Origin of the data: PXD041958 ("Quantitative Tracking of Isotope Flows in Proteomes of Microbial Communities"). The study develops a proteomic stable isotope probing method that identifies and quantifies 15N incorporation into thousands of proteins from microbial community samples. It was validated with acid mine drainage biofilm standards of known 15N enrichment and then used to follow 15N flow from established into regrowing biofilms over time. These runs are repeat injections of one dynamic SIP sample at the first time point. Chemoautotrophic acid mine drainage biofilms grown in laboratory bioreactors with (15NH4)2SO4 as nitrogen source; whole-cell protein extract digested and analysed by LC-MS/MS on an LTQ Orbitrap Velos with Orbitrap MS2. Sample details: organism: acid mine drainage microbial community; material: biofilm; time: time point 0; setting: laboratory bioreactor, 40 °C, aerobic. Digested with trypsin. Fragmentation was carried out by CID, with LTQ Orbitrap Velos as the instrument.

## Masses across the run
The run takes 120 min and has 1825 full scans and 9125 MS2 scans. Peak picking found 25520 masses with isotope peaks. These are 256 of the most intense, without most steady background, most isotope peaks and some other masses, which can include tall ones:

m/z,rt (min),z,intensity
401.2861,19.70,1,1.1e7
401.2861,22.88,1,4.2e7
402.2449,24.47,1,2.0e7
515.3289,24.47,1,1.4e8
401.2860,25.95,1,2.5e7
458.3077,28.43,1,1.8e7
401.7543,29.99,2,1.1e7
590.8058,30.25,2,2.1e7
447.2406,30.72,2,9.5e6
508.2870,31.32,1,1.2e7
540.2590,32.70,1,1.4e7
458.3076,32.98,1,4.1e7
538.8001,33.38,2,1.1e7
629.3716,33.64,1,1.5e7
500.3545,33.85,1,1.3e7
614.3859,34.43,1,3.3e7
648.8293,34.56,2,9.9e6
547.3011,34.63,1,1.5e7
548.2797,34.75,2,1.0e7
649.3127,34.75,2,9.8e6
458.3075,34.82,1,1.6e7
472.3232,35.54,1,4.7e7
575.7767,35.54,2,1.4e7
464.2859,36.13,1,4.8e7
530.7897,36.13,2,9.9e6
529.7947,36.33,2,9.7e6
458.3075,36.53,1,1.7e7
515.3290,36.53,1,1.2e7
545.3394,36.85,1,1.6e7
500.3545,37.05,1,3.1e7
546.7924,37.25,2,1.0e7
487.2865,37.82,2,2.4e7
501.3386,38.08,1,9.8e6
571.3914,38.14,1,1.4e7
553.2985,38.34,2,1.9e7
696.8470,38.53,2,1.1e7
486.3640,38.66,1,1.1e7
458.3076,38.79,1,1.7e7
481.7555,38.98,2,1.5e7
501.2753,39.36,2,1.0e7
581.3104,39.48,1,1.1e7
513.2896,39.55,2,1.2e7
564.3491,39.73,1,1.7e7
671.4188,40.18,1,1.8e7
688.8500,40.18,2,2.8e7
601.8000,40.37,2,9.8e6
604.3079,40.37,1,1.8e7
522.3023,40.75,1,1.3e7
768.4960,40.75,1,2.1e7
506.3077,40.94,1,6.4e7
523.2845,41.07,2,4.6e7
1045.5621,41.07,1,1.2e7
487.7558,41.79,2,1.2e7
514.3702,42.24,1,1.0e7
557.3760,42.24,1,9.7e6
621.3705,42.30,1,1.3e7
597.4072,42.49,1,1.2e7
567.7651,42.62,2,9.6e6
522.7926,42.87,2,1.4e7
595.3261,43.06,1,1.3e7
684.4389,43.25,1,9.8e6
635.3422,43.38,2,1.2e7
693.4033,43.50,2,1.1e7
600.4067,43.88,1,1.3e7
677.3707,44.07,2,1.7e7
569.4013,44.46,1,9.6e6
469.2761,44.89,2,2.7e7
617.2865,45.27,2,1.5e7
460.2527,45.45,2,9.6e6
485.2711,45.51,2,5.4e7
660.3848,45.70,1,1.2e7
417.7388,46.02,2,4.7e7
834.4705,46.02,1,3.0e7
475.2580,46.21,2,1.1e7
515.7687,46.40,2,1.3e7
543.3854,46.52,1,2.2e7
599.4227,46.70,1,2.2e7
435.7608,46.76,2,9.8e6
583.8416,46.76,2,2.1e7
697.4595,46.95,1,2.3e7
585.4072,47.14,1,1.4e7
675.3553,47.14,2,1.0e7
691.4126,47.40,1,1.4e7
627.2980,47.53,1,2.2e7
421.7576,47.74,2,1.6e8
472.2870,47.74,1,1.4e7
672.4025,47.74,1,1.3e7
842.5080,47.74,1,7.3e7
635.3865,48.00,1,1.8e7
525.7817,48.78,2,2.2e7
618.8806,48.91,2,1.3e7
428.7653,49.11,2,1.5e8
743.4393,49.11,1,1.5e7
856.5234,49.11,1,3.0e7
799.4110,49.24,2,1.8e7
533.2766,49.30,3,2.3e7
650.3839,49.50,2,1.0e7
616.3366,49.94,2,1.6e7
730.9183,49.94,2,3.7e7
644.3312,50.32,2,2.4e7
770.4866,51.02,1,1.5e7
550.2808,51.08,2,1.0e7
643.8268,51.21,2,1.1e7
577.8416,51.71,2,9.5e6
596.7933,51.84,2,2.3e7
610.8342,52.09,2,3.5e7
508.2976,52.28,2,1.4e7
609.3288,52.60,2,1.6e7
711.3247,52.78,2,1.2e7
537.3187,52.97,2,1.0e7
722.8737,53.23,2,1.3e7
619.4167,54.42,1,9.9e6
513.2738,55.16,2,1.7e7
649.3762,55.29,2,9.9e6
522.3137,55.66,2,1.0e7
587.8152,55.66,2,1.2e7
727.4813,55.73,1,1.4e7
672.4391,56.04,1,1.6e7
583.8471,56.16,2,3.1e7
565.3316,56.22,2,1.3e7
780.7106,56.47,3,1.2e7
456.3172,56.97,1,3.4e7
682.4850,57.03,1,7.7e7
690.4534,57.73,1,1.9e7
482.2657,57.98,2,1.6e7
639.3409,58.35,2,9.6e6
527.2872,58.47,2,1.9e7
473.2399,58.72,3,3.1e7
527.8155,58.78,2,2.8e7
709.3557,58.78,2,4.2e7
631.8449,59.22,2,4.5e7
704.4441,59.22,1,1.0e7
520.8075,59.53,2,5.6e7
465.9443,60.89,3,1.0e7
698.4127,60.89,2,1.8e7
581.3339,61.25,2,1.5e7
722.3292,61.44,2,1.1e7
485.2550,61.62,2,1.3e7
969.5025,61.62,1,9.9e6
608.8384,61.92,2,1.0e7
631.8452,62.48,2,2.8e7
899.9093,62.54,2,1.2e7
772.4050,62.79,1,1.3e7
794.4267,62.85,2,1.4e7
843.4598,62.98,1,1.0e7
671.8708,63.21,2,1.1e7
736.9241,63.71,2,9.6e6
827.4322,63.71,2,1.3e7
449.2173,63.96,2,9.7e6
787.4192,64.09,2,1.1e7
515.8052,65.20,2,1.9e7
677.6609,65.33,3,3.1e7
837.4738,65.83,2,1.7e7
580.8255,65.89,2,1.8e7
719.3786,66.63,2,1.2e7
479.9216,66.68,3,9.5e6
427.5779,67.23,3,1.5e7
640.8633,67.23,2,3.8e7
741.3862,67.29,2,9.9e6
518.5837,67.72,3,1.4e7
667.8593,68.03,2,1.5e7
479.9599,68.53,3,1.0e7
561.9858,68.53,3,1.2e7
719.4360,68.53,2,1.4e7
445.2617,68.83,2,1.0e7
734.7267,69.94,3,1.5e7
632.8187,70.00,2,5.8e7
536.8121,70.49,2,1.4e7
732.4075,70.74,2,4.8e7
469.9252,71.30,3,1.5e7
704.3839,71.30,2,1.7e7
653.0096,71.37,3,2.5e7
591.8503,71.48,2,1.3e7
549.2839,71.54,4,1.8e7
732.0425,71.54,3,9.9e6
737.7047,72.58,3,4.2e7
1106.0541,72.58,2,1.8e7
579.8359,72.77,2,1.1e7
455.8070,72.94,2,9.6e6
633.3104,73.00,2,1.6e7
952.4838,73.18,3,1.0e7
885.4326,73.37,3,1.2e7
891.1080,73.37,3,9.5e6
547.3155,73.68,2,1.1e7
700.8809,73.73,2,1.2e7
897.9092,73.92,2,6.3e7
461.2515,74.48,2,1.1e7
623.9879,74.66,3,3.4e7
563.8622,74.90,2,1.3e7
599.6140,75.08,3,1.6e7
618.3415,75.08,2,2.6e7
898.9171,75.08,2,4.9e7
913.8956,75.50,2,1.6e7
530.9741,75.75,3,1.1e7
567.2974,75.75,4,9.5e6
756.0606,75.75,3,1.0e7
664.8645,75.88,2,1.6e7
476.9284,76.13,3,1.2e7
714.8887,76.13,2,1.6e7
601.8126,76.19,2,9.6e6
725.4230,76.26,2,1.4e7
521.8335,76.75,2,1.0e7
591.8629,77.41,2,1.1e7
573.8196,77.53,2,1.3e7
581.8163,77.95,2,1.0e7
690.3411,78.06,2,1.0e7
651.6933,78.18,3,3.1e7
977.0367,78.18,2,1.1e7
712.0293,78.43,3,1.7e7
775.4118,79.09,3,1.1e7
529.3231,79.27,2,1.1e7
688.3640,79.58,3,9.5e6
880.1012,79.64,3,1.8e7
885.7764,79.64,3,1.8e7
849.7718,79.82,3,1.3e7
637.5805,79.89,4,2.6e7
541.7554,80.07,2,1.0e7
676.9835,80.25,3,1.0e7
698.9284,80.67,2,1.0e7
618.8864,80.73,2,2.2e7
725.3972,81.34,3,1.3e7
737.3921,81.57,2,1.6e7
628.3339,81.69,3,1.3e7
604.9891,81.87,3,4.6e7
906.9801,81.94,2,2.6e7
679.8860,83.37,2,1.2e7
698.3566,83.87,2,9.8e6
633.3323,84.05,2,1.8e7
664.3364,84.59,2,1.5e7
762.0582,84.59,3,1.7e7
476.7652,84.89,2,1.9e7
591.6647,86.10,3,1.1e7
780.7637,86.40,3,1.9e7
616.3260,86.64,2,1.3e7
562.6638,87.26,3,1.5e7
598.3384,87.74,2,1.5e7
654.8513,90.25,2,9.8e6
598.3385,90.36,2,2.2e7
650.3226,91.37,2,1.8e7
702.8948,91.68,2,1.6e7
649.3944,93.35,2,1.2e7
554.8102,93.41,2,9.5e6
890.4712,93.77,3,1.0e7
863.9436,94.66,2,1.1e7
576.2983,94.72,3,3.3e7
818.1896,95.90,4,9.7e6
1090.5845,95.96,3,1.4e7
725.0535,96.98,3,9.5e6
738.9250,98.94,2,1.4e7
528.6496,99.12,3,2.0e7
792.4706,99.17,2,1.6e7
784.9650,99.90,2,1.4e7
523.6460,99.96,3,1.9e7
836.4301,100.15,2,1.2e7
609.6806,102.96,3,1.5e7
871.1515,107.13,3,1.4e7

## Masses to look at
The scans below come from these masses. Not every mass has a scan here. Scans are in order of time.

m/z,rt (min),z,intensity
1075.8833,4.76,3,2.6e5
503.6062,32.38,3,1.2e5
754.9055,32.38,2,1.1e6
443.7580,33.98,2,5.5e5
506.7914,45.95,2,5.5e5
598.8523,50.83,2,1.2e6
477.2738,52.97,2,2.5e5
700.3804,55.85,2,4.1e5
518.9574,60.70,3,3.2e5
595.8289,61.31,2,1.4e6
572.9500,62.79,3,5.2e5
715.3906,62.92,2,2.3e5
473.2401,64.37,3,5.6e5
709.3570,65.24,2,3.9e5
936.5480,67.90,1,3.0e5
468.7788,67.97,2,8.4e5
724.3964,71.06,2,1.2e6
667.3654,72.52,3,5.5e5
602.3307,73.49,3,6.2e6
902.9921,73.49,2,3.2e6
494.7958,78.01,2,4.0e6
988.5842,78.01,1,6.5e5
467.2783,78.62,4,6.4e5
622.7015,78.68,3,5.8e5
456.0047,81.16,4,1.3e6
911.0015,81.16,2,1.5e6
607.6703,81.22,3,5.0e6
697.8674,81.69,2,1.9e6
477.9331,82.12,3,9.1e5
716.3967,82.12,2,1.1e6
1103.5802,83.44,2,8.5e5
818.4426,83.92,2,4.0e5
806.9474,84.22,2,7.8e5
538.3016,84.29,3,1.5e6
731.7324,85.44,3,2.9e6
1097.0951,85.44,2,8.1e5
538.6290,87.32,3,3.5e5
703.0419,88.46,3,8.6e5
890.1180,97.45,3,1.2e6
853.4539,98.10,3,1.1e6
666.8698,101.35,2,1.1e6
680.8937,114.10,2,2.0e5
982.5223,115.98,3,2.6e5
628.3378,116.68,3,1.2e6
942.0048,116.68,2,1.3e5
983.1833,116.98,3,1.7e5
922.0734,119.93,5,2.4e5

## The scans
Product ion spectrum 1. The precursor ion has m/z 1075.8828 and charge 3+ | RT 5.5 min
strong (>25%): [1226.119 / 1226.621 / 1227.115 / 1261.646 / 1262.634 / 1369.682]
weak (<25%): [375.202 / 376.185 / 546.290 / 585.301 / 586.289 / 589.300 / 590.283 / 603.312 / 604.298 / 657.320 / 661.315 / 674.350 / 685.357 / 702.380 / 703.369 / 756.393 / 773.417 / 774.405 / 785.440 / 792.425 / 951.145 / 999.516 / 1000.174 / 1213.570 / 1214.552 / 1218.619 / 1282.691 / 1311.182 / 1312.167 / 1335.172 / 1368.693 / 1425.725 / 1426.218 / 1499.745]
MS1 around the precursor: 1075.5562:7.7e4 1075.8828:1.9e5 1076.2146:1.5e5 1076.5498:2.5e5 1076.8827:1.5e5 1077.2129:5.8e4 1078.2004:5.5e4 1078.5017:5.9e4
Fragment assignments:
- b3, 375.202
- int. FID, 376.185
- b5-H2O, 585.301
- b5-NH3, 586.289
- b5, 603.312
- b6-NH3, 685.357
- b6, 702.380
- b7-NH3, 756.393
- b7, 773.417
- y26+++, 951.145
- b9, 999.516
- y27+++, 1000.174
- y10, 1213.570
- y22-NH3++, 1218.619
- y22++, 1227.115
- y23++, 1262.634
- y24++, 1312.167
- y25++, 1369.682
- y26++, 1426.218
- y27++, 1499.745
Ranked matches: {"VQFIDVAPQ[+0.9840]QIVSVATAMIPFLEHNDAN[+0.9840]R": "30%", "VQFIDVAPQ[+0.9840]QIVSVATAMIPFLEHN[+0.9840]DANR": "30%", "VQFIDVAPQQIVSVATAMIPFLEHN[+0.9840]DAN[+0.9840]R": "10%", "VQFIDVAPQ[+0.9840]Q[+0.9840]IVSVATAMIPFLEHNDANR": "5%"}

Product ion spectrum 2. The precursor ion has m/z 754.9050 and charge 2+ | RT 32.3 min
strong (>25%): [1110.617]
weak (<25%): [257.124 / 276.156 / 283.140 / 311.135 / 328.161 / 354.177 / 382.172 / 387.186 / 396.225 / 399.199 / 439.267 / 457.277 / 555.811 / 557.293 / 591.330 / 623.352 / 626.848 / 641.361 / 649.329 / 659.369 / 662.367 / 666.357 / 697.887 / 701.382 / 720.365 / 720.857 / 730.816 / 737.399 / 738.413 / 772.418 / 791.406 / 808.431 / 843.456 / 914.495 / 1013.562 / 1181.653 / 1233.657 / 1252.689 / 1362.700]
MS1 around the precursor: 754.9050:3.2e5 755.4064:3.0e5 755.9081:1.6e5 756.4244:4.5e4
Fragment assignments:
- b3, 257.124
- y2, 276.156
- b4-NH3, 311.135
- b4, 328.161
- b5-NH3, 382.172
- y3-H2O, 387.186
- b5, 399.199
- y11++, 555.811
- y12++, 591.330
- y13++, 626.848
- b8-NH3, 649.329
- y14++, 662.367
- b8, 666.357
- y15++, 697.887
- y6, 701.382
- b9-NH3, 720.365
- b9, 737.399
- y7, 772.418
- b10-NH3, 791.406
- b10, 808.431
- y8, 843.456
- y9, 914.495
- y10, 1013.562
- y11, 1110.617
- y12, 1181.653
- b14, 1233.657
- y13, 1252.689
- b15, 1362.700
Ranked matches: {"NAAAAPVAAAPAKEEK": "99%"}

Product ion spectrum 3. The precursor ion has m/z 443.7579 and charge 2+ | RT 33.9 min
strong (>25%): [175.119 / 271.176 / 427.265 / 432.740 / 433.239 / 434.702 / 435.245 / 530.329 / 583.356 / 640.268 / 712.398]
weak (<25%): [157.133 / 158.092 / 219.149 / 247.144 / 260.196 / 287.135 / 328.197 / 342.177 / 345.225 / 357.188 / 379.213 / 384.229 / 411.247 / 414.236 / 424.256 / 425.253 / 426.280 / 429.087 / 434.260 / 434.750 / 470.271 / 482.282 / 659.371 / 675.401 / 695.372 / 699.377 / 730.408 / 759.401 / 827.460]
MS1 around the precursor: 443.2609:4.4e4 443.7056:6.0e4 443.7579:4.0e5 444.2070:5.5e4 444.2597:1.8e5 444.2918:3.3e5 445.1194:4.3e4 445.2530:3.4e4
Fragment assignments:
- y1-NH3, 158.092
- y1, 175.119
- y2-NH3, 287.135
- b3, 357.188
- precursor-H2O++, 434.750
- precursor-NH3++, 435.245
- b4, 470.271
- y4, 530.329
- b5, 583.356
- y5, 659.371
- b6-NH3, 695.372
- b6, 712.398
- y6, 730.408
Ranked matches: {"RAEIIER": "90%", "RAEILER": "10%"}

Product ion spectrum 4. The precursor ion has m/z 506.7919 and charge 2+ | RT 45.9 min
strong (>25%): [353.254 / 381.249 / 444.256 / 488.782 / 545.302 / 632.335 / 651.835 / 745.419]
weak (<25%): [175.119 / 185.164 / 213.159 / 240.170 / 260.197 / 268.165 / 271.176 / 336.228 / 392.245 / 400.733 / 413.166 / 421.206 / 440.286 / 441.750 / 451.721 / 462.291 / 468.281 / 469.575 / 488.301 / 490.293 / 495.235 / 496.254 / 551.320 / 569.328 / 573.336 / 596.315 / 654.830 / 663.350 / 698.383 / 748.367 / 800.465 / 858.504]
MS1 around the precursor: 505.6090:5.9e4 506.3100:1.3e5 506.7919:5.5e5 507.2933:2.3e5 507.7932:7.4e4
Fragment assignments:
- y1, 175.119
- a3, 240.170
- b3, 268.165
- a4, 353.254
- b4, 381.249
- a5, 440.286
- y4, 444.256
- b5, 468.281
- y5, 545.302
- b6-H2O, 551.320
- b6, 569.328
- y6, 632.335
- y7, 745.419
- y8, 858.504
Ranked matches: {"GPIISTPATR": "98%"}

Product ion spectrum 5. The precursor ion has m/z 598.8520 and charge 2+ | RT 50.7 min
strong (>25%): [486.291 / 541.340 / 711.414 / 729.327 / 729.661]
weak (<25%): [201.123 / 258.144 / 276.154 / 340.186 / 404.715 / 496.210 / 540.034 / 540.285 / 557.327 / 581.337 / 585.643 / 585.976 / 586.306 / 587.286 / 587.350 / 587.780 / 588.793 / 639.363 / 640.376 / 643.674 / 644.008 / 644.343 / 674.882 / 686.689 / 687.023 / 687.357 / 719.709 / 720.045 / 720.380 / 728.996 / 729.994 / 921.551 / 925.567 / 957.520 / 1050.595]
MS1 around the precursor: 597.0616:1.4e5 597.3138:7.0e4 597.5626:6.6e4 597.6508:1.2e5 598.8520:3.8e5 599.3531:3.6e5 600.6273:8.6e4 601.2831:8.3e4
Fragment assignments:
- y2-H2O, 258.144
- y2, 276.154
- int. PIE, 340.186
- y4, 486.291
- y10++, 541.340
- y5, 557.327
- y6-NH3, 639.363
- b6, 640.376
- b7, 711.414
- b9, 921.551
- y9, 925.567
- b10, 1050.595
Ranked matches: {"DRGIVVAPIEK": "99%"}

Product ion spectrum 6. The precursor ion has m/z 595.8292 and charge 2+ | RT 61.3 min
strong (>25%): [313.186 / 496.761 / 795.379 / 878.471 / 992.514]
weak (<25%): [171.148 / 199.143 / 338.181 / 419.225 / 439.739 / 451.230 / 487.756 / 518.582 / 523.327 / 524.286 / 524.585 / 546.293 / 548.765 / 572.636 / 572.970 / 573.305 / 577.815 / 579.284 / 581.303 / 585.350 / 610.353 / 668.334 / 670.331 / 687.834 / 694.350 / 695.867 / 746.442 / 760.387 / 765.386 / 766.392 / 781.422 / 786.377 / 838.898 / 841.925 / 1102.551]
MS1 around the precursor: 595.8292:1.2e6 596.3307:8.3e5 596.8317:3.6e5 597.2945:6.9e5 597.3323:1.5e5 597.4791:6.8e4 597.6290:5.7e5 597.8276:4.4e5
Fragment assignments:
- a2, 171.148
- b2, 199.143
- b3, 313.186
- y2, 338.181
- y8++, 439.739
- y9-H2O++, 487.756
- y9++, 496.761
- b5, 523.327
- y4, 524.286
- y10++, 546.293
- y5, 581.303
- b6, 610.353
- y6, 668.334
- y7, 781.422
- y8, 878.471
- y9, 992.514
Ranked matches: {"VVNPLSGSVYR": "99%"}

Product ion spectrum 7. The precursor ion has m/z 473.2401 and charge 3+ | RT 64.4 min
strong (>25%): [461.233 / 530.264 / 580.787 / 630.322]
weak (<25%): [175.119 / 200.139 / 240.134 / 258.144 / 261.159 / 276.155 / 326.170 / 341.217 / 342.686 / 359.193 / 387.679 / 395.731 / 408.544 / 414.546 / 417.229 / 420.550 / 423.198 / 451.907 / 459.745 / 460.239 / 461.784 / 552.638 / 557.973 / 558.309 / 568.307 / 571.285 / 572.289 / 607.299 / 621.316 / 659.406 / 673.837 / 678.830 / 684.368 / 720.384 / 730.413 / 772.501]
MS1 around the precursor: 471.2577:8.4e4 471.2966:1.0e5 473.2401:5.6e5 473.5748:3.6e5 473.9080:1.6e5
Fragment assignments:
- y1, 175.119
- b3-H2O, 240.134
- b3, 258.144
- b4, 359.193
- y6++, 387.679
- y11+++, 420.550
- y7++, 423.198
- b5, 460.239
- y9++, 530.264
- y10++, 580.787
- y11-H2O++, 621.316
- y11++, 630.322
- y12++, 673.837
Ranked matches: {"ASVTTIAGEFHER": "99%"}

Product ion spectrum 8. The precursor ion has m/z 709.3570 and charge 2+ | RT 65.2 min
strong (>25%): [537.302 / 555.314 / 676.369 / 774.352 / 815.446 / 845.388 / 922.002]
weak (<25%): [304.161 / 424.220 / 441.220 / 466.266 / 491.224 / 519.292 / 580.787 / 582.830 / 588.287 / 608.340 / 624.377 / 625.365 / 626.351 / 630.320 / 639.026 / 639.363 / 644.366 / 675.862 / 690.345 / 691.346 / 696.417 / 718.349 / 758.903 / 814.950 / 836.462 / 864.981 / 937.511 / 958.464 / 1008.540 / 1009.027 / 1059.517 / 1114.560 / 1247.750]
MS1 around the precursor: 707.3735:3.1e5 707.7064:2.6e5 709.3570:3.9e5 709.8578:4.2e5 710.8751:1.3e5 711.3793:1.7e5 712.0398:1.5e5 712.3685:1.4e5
Fragment assignments:
- y2, 304.161
- y3, 441.220
- b6-H2O, 555.314
- y10++, 580.787
- y4, 588.287
- b7-H2O, 626.351
- y11++, 630.320
- b7, 644.366
- y6, 774.352
- y7, 845.388
- y8, 958.464
- y9, 1059.517
- b11, 1114.560
Ranked matches: {"ASVTTIAGEFHER": "99%"}

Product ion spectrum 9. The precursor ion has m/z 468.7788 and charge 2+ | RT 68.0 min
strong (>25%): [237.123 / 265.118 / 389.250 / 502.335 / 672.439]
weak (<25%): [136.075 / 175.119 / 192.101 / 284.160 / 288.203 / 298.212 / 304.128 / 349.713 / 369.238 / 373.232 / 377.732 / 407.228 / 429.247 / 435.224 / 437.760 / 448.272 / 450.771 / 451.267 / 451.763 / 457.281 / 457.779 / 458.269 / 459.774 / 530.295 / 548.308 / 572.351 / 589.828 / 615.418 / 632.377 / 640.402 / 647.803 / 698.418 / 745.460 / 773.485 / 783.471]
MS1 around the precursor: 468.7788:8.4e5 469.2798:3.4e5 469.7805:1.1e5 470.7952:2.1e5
Fragment assignments:
- imm Y, 136.075
- y1, 175.119
- a2, 237.123
- b2, 265.118
- y2, 288.203
- b3-H2O, 304.128
- y3, 389.250
- a4, 407.228
- b4, 435.224
- precursor-H2O++, 459.774
- y4, 502.335
- b5-H2O, 530.295
- b5, 548.308
- y5, 615.418
- y6, 672.439
- y7, 773.485
Ranked matches: {"YTGLLTLR": "99%"}

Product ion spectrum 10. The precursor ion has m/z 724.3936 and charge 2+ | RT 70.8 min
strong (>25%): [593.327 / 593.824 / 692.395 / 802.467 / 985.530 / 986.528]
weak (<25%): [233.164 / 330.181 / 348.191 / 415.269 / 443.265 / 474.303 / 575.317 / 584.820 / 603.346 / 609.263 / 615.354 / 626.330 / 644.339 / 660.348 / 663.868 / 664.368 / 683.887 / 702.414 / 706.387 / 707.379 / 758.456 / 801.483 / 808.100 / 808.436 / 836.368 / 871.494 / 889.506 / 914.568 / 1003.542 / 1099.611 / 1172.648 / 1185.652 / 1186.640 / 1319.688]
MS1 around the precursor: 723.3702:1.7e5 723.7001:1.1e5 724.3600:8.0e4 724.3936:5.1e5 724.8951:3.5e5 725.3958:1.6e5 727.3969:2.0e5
Fragment assignments:
- y4, 474.303
- b10-H2O++, 584.820
- b10++, 593.824
- y5, 603.346
- y11++, 660.348
- precursor-CH4SO++, 692.395
- y6, 702.414
- y7, 801.483
- y8, 914.568
- y10, 1172.648
- b10, 1186.640
- y11, 1319.688
Ranked matches: {"KM[+15.9949]EELVVEVLSR": "99%"}

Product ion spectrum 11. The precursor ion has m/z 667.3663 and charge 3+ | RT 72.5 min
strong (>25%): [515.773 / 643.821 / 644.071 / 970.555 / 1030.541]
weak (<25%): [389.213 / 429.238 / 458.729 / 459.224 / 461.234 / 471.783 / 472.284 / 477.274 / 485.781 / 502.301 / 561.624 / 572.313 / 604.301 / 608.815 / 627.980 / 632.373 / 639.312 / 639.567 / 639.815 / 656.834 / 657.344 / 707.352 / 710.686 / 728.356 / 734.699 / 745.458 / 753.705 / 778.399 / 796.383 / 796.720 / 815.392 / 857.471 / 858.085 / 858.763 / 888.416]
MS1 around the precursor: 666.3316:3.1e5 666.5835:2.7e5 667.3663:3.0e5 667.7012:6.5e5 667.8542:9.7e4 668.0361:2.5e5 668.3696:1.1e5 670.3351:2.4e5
Fragment assignments:
- b8++, 429.238
- b9++, 485.781
- y9++, 515.773
- y10++, 572.313
- b8, 857.471
- b9, 970.555
- y9, 1030.541
Ranked matches: {"VSENKVSIIPNLESETLK": "60%"}

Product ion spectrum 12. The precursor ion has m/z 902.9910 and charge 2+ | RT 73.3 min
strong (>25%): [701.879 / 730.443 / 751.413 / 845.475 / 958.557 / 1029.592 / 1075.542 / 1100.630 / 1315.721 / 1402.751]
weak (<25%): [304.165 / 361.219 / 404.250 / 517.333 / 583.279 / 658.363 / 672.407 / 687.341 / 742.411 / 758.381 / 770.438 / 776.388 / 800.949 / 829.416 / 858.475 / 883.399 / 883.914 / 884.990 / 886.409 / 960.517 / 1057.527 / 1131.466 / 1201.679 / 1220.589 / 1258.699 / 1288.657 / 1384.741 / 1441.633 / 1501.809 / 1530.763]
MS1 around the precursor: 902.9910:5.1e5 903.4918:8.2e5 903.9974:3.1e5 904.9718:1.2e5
Fragment assignments:
- b3, 304.165
- y3, 404.250
- y4, 517.333
- y13++, 658.363
- b8-H2O, 687.341
- y14++, 701.879
- y6, 730.443
- y15-H2O++, 742.411
- y15++, 751.413
- b9-H2O, 758.381
- b9, 776.388
- y16++, 800.949
- b10-H2O, 829.416
- y7, 845.475
- y8, 958.557
- b11, 960.517
- y9, 1029.592
- b12-H2O, 1057.527
- b12, 1075.542
- y10, 1100.630
- y11, 1201.679
- y12, 1258.699
- b14, 1288.657
- y13, 1315.721
- y14-H2O, 1384.741
- y14, 1402.751
- y15, 1501.809
Ranked matches: {"GFVVSGGTAALDNVIEKK": "99%"}

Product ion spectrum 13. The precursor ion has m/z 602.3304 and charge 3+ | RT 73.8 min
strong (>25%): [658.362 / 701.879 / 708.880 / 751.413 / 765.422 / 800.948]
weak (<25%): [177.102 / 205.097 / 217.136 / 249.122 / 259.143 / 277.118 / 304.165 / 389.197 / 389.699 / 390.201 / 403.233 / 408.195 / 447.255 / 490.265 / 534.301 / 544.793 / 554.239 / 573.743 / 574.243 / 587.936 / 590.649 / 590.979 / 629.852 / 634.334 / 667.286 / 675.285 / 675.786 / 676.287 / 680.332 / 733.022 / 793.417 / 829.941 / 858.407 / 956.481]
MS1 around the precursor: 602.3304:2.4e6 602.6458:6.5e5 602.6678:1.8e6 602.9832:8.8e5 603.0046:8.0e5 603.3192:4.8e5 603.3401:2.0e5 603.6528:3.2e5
The same neutral mass as scan 12, in a different charge state. Shared peaks include scan 12's b3, y13++, y14++, y15++ and y16++.
Fragment assignments:
- a2, 177.102
- b2, 205.097
- b3, 304.165
- b4, 403.233
- b5, 490.265
- y16+++, 534.301
- y12++, 629.852
- y13++, 658.362
- y14++, 701.879
- y15++, 751.413
- y16++, 800.948
- b17++, 829.941
Ranked matches: {"GFVVSGGTAALDNVIEKK": "90%"}

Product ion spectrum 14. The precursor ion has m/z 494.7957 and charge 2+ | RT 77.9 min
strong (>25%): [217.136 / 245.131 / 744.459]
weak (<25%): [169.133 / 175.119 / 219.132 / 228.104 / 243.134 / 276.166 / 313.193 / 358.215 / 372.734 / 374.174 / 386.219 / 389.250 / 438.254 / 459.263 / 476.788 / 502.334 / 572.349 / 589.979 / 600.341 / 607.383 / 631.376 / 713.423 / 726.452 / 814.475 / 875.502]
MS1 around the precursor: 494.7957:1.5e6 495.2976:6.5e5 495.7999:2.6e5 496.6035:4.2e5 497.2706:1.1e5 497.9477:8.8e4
Fragment assignments:
- y1, 175.119
- a2, 217.136
- int. LE, 243.134
- b2, 245.131
- y2, 276.166
- b3, 358.215
- y6++, 372.734
- int. MLE, 374.174
- y3, 389.250
- y7++, 438.254
- y4, 502.334
- a5, 572.349
- b5, 600.341
- y5, 631.376
- b6, 713.423
- y6-H2O, 726.452
- y6, 744.459
- b7, 814.475
- y7, 875.502
Ranked matches: {"IMLEILTR": "99%"}

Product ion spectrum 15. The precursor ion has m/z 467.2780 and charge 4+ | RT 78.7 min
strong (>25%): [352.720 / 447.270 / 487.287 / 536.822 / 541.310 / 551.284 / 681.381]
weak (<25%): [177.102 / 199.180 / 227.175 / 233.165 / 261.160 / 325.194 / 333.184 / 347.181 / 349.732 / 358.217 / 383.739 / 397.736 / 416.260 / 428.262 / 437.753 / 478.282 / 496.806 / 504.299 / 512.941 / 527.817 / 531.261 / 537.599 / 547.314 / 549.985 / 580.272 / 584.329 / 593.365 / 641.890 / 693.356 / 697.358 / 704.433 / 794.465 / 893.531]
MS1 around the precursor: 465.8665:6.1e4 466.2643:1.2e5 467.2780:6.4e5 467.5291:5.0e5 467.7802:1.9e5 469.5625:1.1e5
Fragment assignments:
- a2, 199.180
- b2, 227.175
- y9+++, 325.194
- y10+++, 358.217
- y12+++, 428.262
- y8++, 437.753
- y9-H2O++, 478.282
- y9++, 487.287
- y14+++, 504.299
- y10-H2O++, 527.817
- y10++, 536.822
- y15+++, 547.314
- b5, 584.329
- y11++, 593.365
- y12++, 641.890
- b6, 681.381
- b7, 794.465
- b8, 893.531
Ranked matches: {"LLEIN[+0.9840]PLVVAQ[+0.9840]VGDKKK": "85%"}

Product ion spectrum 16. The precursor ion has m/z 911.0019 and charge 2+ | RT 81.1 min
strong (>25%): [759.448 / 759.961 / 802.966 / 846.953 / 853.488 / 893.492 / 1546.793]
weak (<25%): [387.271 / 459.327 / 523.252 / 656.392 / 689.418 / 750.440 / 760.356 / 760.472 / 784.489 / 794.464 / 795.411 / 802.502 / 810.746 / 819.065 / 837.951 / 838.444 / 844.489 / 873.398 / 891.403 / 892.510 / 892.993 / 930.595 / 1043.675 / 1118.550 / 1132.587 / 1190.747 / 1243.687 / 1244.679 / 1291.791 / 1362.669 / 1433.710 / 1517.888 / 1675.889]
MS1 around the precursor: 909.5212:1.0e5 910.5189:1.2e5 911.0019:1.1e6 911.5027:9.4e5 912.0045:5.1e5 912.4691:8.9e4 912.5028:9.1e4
Fragment assignments:
- y4, 459.327
- y6, 689.418
- y13-H2O++, 750.440
- y13++, 759.448
- y7-H2O, 784.489
- y7, 802.502
- y14++, 802.966
- b15++, 837.951
- y15-H2O++, 844.489
- y15++, 853.488
- b8-H2O, 873.398
- b8, 891.403
- y8, 930.595
- y9, 1043.675
- b10, 1132.587
- y10, 1190.747
- y11, 1291.791
- b12, 1362.669
- b13, 1433.710
- y13, 1517.888
- b14, 1546.793
Ranked matches: {"DTSPETFLKLTEALKK": "99%"}

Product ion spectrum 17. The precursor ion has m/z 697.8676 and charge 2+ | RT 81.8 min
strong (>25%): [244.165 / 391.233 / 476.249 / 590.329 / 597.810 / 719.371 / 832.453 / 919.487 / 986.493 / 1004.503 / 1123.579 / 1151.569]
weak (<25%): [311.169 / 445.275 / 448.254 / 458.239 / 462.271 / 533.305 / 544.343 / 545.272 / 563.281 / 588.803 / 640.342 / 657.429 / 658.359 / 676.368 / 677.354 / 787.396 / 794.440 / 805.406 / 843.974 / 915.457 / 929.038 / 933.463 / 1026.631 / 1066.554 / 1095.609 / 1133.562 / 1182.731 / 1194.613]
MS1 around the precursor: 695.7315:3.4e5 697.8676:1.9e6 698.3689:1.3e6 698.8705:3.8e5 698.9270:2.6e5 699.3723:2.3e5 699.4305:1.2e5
Fragment assignments:
- y2, 244.165
- b4-H2O, 311.169
- y3, 391.233
- a5, 448.254
- b5-H2O, 458.239
- y4, 462.271
- b5, 476.249
- y5, 533.305
- b6-H2O, 545.272
- b6, 563.281
- y12-H2O++, 588.803
- y6, 590.329
- y12++, 597.810
- b7-H2O, 658.359
- b7, 676.368
- y7, 719.371
- b8-H2O, 787.396
- b8, 805.406
- y8, 832.453
- b10-H2O, 915.457
- y9, 919.487
- b10, 933.463
- b11-H2O, 986.493
- b11, 1004.503
- y10, 1066.554
- y11, 1123.579
- b12-H2O, 1133.562
- b12, 1151.569
- y12, 1194.613
Ranked matches: {"SLAGFSLEGAAFPK": "99%"}

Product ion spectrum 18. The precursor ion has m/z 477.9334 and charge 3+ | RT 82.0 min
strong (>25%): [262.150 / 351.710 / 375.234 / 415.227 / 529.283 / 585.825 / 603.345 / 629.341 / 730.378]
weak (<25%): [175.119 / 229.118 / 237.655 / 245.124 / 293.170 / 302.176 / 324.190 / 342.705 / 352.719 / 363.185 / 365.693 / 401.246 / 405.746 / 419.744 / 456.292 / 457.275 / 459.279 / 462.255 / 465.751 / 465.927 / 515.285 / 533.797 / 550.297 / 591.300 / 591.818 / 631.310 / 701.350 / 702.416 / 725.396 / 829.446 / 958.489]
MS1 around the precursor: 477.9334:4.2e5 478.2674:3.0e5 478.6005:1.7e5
Relative to scan 10, the neutral mass is about 15.99 Da lighter. Shared peaks include that scan's y5 and y6. Moved by the same mass, divided by the ion's charge: scan 10's b10++ to 585.825.
Fragment assignments:
- y1, 175.119
- int. VE, 229.118
- y4++, 237.655
- y2-NH3, 245.124
- y2, 262.150
- y5-H2O++, 293.170
- y5++, 302.176
- y6-H2O++, 342.705
- y6++, 351.710
- b6++, 365.693
- y3, 375.234
- y7++, 401.246
- b7++, 415.227
- y4-H2O, 456.292
- y4-NH3, 457.275
- b9++, 529.283
- b10++, 585.825
- y5, 603.345
- b11++, 629.341
- b5, 631.310
- y6, 702.416
- b6, 730.378
- b7, 829.446
- b8, 958.489
Ranked matches: {"KMEELVVEVLSR": "99%"}

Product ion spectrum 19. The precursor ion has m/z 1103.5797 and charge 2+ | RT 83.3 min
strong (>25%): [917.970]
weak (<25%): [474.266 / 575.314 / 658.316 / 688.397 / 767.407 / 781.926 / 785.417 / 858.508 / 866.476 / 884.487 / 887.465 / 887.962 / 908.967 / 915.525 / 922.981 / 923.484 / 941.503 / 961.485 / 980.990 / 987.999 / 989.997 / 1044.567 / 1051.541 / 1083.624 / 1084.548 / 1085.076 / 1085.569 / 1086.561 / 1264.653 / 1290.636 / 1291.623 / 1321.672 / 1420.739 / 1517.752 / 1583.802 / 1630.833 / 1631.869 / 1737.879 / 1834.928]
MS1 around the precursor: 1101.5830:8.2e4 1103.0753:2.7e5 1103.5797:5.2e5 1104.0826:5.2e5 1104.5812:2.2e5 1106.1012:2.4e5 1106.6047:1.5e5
Fragment assignments:
- y4, 474.266
- y5, 575.314
- y6, 688.397
- b8-H2O, 767.407
- b8, 785.417
- y8, 858.508
- b9-H2O, 866.476
- b9, 884.487
- y18-H2O++, 908.967
- y9, 915.525
- y18++, 917.970
- b10, 941.503
- y19++, 961.485
- y20-H2O++, 980.990
- y20++, 989.997
- y10, 1044.567
- b11-H2O, 1086.561
- y12, 1264.653
- b13, 1290.636
- y13, 1321.672
- y14, 1420.739
- b16, 1517.752
- y15, 1583.802
- b17, 1630.833
- y17, 1737.879
- y18, 1834.928
Ranked matches: {"LIGSPPGYVGYGEGGLLTEAVR as its M+1 isotope": "99%"}

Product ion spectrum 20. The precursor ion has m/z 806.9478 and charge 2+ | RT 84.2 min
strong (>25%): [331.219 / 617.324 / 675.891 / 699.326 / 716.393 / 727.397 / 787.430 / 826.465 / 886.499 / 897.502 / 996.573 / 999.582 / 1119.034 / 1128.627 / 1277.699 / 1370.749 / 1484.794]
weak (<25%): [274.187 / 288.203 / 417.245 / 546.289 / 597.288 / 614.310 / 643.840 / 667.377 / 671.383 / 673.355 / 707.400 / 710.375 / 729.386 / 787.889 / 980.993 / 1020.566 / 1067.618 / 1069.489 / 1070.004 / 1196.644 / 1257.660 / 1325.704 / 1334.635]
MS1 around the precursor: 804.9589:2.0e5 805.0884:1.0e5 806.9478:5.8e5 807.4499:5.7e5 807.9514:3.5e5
Fragment assignments:
- y2, 288.203
- y3, 417.245
- y4, 546.289
- b5-NH3, 597.288
- b5, 614.310
- y5, 617.324
- b6-NH3, 710.375
- y6, 716.393
- b6, 727.397
- y7, 787.430
- b7, 826.465
- y8, 886.499
- b8, 897.502
- b9, 996.573
- y9, 999.582
- y10, 1128.627
- b11, 1196.644
- y11, 1257.660
- b12, 1325.704
- y12, 1370.749
- y13, 1484.794
Ranked matches: {"KNLEEIVAVAEEIR": "99%"}

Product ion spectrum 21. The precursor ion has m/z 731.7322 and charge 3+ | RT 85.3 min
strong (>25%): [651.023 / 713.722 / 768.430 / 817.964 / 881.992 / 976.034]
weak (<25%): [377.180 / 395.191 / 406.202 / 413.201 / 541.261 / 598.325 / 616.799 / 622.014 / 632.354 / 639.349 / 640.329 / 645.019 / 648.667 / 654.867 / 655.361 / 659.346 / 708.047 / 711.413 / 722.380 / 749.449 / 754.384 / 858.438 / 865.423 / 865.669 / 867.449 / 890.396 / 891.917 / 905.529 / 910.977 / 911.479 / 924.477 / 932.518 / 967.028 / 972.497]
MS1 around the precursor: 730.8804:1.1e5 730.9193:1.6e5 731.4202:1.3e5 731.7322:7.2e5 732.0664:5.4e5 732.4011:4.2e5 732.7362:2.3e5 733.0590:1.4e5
Fragment assignments:
- b4-H2O, 413.201
- b5-H2O, 541.261
- y12++, 598.325
- y18+++, 622.014
- b6-H2O, 640.329
- y19+++, 651.023
- y13++, 654.867
- y14++, 711.413
- y7-NH3, 722.380
- y15++, 768.430
- y16++, 817.964
- b8-H2O, 867.449
- y17++, 881.992
- y18++, 932.518
- y19-H2O++, 967.028
- y19++, 976.034
Ranked matches: {"EISTQVNLLSINAAIEAAHAK": "90%"}

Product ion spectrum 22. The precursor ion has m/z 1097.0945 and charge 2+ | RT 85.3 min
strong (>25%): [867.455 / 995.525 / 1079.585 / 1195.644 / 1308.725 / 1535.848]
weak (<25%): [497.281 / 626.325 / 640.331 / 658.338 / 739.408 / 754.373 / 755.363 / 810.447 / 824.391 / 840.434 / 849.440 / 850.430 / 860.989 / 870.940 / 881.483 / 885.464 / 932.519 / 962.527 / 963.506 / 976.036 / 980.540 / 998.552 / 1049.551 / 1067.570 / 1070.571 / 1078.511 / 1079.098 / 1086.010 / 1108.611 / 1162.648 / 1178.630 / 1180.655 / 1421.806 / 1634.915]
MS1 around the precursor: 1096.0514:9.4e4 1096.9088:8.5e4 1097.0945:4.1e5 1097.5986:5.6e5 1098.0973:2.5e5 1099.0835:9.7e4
Fragment assignments:
- y5, 497.281
- y6, 626.325
- b6-H2O, 640.331
- b6, 658.338
- y7, 739.408
- b7-H2O, 754.373
- b7-NH3, 755.363
- y8, 810.447
- b8-H2O, 867.455
- y9, 881.483
- b8, 885.464
- y18++, 932.519
- y19++, 976.036
- b9-H2O, 980.540
- y10, 995.525
- b9, 998.552
- b10-H2O, 1067.570
- y11, 1108.611
- b11-H2O, 1180.655
- y12, 1195.644
- y13, 1308.725
- y14, 1421.806
- y15, 1535.848
- y16, 1634.915
Ranked matches: {"EISTQVNLLSINAAIEAAHAK": "99%"}

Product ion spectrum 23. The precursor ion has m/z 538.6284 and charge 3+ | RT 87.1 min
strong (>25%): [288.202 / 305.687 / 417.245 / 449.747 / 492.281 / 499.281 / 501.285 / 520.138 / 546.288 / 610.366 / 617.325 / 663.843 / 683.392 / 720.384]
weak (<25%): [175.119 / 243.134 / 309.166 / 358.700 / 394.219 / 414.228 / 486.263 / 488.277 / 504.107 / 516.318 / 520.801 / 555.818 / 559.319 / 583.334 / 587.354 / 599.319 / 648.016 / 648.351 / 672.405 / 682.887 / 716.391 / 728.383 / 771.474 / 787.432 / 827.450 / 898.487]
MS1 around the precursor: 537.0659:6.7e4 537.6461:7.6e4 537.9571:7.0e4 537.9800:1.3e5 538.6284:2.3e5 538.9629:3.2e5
Relative to scan 20, the neutral mass is about 0.98 Da heavier. The peaks in common include scan 20's y2, y3, y4, y5, y6 and y7. Moved by the same mass: that scan's b6 to 728.383, b7 to 827.450, b8 to 898.487.
Fragment assignments:
- y1, 175.119
- int. LE, 243.134
- y2, 288.202
- y5++, 309.166
- y6++, 358.700
- y7++, 394.219
- b7++, 414.228
- y3, 417.245
- b8++, 449.747
- b9++, 499.281
- y4, 546.288
- b11++, 599.319
- y5, 617.325
- b12++, 663.843
- y6, 716.391
- b13++, 720.384
- b6, 728.383
- y7, 787.432
- b7, 827.450
- b8, 898.487
Ranked matches: {"KN[+0.9840]LEEIVAVAEEIR": "95%"}

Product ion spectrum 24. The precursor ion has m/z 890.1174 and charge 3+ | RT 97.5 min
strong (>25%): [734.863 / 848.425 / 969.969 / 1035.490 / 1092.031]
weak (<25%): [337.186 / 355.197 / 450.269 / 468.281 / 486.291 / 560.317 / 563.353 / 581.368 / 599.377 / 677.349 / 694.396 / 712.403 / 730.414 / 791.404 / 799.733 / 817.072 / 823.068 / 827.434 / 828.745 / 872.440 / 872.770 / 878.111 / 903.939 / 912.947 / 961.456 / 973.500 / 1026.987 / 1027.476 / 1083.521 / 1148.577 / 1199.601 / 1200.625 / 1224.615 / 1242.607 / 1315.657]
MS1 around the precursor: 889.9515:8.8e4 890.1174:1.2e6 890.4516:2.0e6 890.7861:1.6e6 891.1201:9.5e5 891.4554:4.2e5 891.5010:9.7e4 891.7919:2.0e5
Fragment assignments:
- b4-H2O, 355.197
- b5-H2O, 468.281
- b5, 486.291
- y5, 560.317
- b6-H2O, 581.368
- b6, 599.377
- y12++, 677.349
- b7-H2O, 712.403
- b7, 730.414
- y13++, 734.863
- y14++, 791.404
- y21+++, 799.733
- b8-NH3, 827.434
- y22+++, 828.745
- y15++, 848.425
- y16-H2O++, 903.939
- y16++, 912.947
- y17-NH3++, 961.456
- y17++, 969.969
- b9, 973.500
- y18++, 1035.490
- b20++, 1083.521
- y19++, 1092.031
- y20++, 1148.577
- b11, 1200.625
- y22++, 1242.607
- b12, 1315.657
Ranked matches: {"AISTILMNENLDPVMSEIHGLSQR": "99%"}

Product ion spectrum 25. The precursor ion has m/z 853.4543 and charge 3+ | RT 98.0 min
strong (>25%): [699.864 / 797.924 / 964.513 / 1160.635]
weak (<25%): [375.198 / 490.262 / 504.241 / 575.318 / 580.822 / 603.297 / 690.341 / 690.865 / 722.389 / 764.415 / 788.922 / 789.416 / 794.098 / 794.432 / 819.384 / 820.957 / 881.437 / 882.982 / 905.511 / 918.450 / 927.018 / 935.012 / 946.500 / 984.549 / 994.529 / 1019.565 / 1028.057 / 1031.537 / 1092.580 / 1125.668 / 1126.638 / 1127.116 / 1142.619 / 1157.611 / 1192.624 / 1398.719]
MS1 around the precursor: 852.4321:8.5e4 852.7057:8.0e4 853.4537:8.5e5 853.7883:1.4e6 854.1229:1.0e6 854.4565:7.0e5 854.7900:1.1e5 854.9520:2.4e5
Fragment assignments:
- y3, 375.198
- y4, 504.241
- b10++, 580.822
- y6, 690.341
- y13-H2O++, 690.865
- y13++, 699.864
- b14++, 764.415
- y15-H2O++, 788.922
- y15-NH3++, 789.416
- y15++, 797.924
- y7, 819.384
- b15++, 820.957
- y17++, 882.982
- y8, 918.450
- b17++, 935.012
- b8-H2O, 946.500
- b8, 964.513
- b19++, 1028.057
- y9, 1031.537
- b20++, 1092.580
- b10-H2O, 1142.619
- b10, 1160.635
- b22++, 1192.624
- y13, 1398.719
Ranked matches: {"ELFKEFGIPVPNGVLVESVEEAR": "90%"}

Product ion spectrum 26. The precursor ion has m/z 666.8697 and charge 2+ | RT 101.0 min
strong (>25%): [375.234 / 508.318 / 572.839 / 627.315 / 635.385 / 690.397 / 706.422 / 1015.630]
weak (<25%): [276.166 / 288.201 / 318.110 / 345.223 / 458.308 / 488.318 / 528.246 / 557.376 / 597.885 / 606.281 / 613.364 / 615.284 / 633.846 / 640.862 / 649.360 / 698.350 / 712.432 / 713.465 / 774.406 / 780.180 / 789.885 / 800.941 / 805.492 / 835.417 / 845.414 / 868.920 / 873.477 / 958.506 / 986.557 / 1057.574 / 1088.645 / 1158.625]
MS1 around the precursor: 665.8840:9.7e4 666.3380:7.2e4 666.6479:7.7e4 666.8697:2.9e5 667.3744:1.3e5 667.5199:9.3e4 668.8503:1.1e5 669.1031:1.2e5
Fragment assignments:
- y2, 276.166
- b3, 318.110
- y3, 375.234
- y4, 488.318
- y9++, 508.318
- b5, 528.246
- y10++, 572.839
- b6, 627.315
- y5, 635.385
- b7, 698.350
- y6, 706.422
- y7, 805.492
- b8, 845.414
- b9, 958.506
- y9, 1015.630
- b10, 1057.574
- b11, 1158.625
Ranked matches: {"GMEPLVAFLVTR": "99%"}

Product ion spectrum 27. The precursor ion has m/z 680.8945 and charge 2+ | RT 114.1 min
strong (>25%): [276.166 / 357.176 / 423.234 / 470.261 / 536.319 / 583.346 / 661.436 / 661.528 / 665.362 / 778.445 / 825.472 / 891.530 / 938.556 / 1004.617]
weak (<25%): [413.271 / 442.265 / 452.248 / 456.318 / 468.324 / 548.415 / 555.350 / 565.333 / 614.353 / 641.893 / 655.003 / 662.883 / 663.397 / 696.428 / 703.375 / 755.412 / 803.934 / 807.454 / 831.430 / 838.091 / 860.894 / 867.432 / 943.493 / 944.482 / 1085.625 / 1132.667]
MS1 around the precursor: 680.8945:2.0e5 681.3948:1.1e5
Fragment assignments:
- y2, 276.166
- b4, 357.176
- y3, 423.234
- a5, 442.265
- b5-H2O, 452.248
- b5, 470.261
- y4, 536.319
- a6, 555.350
- b6-H2O, 565.333
- b6, 583.346
- y5, 665.362
- b7, 696.428
- y6, 778.445
- b8-H2O, 807.454
- b8, 825.472
- y7, 891.530
- b9, 938.556
- y8, 1004.617
- b10, 1085.625
- y10, 1132.667
Ranked matches: {"IDGALLLELFTR": "99%"}

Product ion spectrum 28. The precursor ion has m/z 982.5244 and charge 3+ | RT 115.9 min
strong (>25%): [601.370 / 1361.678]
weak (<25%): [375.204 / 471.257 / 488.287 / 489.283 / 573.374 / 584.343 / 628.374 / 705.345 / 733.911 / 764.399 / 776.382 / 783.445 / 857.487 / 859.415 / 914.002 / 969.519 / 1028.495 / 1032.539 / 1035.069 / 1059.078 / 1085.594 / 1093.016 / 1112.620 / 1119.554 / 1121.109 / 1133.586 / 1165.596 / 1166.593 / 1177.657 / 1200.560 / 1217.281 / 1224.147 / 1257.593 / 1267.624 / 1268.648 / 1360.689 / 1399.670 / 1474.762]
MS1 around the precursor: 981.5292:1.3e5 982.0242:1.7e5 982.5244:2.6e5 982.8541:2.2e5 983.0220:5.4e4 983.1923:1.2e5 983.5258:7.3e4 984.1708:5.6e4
Fragment assignments:
- y5, 628.374
- b6, 705.345
- y13++, 733.911
- b7, 776.382
- y14++, 783.445
- b8-H2O, 859.415
- y16++, 914.002
- y17-H2O++, 969.519
- y18++, 1035.069
- y19++, 1085.594
- b10, 1119.554
- y20++, 1121.109
- y21++, 1177.657
Ranked matches: {"VFESEIATLENFVPDGLLEITPDKIR": "90%"}

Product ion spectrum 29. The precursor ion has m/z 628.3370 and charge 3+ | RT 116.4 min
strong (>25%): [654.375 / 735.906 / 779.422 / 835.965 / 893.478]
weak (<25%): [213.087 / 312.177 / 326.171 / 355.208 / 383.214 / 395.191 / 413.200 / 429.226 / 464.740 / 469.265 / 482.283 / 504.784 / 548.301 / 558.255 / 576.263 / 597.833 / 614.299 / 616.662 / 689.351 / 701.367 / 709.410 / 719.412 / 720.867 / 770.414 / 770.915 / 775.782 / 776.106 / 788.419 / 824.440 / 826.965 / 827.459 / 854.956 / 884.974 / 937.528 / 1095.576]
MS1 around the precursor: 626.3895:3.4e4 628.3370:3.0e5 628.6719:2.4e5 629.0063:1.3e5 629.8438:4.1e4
Fragment assignments:
- b2, 213.087
- y2, 312.177
- b3, 326.171
- y6++, 355.208
- y3, 383.214
- b4-H2O, 395.191
- b4, 413.200
- y8++, 469.265
- y4, 482.283
- y9++, 504.784
- y10++, 548.301
- b5-H2O, 558.255
- b5, 576.263
- y11++, 597.833
- y12++, 654.375
- b6, 689.351
- y6, 709.410
- y13++, 735.906
- b7-H2O, 770.414
- y14-NH3++, 770.915
- y14++, 779.422
- b7, 788.419
- y7, 824.440
- y15-H2O++, 826.965
- y15-NH3++, 827.459
- y15++, 835.965
- b16++, 854.956
- y16++, 893.478
- y8, 937.528
Ranked matches: {"PDISYIVSALDNLVAHR": "99%"}

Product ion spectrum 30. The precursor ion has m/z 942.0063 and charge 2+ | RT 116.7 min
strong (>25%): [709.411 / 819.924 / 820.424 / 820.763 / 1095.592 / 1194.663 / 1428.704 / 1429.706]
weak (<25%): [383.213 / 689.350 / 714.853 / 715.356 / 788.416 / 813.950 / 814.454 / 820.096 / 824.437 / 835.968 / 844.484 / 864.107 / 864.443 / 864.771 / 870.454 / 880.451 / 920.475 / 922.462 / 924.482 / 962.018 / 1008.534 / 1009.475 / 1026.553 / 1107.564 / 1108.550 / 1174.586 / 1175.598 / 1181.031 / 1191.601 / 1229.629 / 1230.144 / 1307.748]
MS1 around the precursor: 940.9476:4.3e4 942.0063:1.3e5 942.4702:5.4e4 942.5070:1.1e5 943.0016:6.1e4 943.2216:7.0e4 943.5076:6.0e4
The same neutral mass as scan 29, at another charge and at about the same time. Shared peaks include scan 29's b6, b7, y3, y6, y7 and y15++.
Fragment assignments:
- y3, 383.213
- b6, 689.350
- y6, 709.411
- b7, 788.416
- y7, 824.437
- y15++, 835.968
- y10, 1095.592
- b11, 1174.586
- b11 M+1, 1175.598
- y11, 1194.663
- y12, 1307.748
Ranked matches: {"PDISYIVSALDNLVAHR": "90%"}

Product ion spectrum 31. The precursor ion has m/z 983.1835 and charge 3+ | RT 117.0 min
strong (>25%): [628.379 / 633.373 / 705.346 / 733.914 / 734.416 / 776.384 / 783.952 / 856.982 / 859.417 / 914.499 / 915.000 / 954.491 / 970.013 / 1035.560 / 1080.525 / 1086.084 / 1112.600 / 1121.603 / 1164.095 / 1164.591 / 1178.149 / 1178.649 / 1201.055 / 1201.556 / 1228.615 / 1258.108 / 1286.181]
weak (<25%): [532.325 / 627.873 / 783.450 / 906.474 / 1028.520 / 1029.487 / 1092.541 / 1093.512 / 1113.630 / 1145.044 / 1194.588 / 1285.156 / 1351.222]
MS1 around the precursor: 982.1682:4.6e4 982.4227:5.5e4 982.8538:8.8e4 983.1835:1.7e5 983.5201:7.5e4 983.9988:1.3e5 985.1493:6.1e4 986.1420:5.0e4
Fragment assignments:
- y11++, 627.873
- y5, 628.379
- b6, 705.346
- y13++, 733.914
- y13++ M+1, 734.416
- b7, 776.384
- y14++, 783.450
- y14++ M+1, 783.952
- y15++, 856.982
- b8-H2O, 859.417
- y16++, 914.499
- y16++ M+1, 915.000
- y17-H2O++, 970.013
- y18++, 1035.560
- y19++, 1086.084
- y20-H2O++, 1112.600
- y20++, 1121.603
- y21++, 1178.149
- y21++ M+1, 1178.649
- y23++, 1286.181
Ranked matches: {"VFESEIATLEN[+0.9840]FVPDGLLEITPDKIR as its M+1 isotope": "90%"}

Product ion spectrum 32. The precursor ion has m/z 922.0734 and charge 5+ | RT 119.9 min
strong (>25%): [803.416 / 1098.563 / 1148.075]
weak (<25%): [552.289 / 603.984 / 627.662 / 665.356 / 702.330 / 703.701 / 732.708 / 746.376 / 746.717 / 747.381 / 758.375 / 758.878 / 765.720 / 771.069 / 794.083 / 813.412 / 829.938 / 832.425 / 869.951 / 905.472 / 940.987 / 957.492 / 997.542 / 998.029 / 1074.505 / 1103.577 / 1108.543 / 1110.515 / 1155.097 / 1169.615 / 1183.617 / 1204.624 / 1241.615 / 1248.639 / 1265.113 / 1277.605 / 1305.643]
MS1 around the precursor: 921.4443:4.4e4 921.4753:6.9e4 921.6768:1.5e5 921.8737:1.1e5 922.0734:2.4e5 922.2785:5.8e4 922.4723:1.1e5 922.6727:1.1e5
Fragment assignments: none
Ranked matches: no reliable match

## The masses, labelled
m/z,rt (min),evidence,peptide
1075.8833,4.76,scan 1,VQFIDVAPQ[+0.9840]QIVSVATAMIPFLEHNDAN[+0.9840]R (only a guess)
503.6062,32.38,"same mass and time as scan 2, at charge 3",NAAAAPVAAAPAKEEK
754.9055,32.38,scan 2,NAAAAPVAAAPAKEEK
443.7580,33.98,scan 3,RAEIIER
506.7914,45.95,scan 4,GPIISTPATR
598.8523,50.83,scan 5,DRGIVVAPIEK
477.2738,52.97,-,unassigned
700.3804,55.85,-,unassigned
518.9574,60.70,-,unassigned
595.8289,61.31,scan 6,VVNPLSGSVYR
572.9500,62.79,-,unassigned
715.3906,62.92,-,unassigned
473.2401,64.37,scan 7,ASVTTIAGEFHER
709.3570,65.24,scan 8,ASVTTIAGEFHER
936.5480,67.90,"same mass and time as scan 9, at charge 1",YTGLLTLR
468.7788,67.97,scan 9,YTGLLTLR
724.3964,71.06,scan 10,KM[+15.9949]EELVVEVLSR
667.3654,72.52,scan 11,VSENKVSIIPNLESETLK (uncertain)
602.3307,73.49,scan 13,GFVVSGGTAALDNVIEKK
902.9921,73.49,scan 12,GFVVSGGTAALDNVIEKK
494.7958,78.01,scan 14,IMLEILTR
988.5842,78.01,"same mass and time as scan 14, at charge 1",IMLEILTR
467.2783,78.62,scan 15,LLEIN[+0.9840]PLVVAQ[+0.9840]VGDKKK
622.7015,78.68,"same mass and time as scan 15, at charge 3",LLEIN[+0.9840]PLVVAQ[+0.9840]VGDKKK
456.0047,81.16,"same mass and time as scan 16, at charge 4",DTSPETFLKLTEALKK
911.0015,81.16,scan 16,DTSPETFLKLTEALKK
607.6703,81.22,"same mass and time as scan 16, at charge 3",DTSPETFLKLTEALKK
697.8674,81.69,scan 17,SLAGFSLEGAAFPK
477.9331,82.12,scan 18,KMEELVVEVLSR
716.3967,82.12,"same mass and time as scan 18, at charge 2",KMEELVVEVLSR
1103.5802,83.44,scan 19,LIGSPPGYVGYGEGGLLTEAVR as its M+1 isotope
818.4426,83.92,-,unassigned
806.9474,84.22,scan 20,KNLEEIVAVAEEIR
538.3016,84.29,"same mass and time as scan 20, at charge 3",KNLEEIVAVAEEIR
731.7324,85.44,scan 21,EISTQVNLLSINAAIEAAHAK
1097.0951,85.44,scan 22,EISTQVNLLSINAAIEAAHAK
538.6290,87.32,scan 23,KN[+0.9840]LEEIVAVAEEIR
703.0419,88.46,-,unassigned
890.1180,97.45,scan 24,AISTILMNENLDPVMSEIHGLSQR
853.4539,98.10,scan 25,ELFKEFGIPVPNGVLVESVEEAR
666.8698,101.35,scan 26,GMEPLVAFLVTR
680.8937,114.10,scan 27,IDGALLLELFTR
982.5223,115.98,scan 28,VFESEIATLENFVPDGLLEITPDKIR
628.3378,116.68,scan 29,PDISYIVSALDNLVAHR
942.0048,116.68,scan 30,PDISYIVSALDNLVAHR
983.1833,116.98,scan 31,VFESEIATLEN[+0.9840]FVPDGLLEITPDKIR as its M+1 isotope
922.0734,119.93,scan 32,unassigned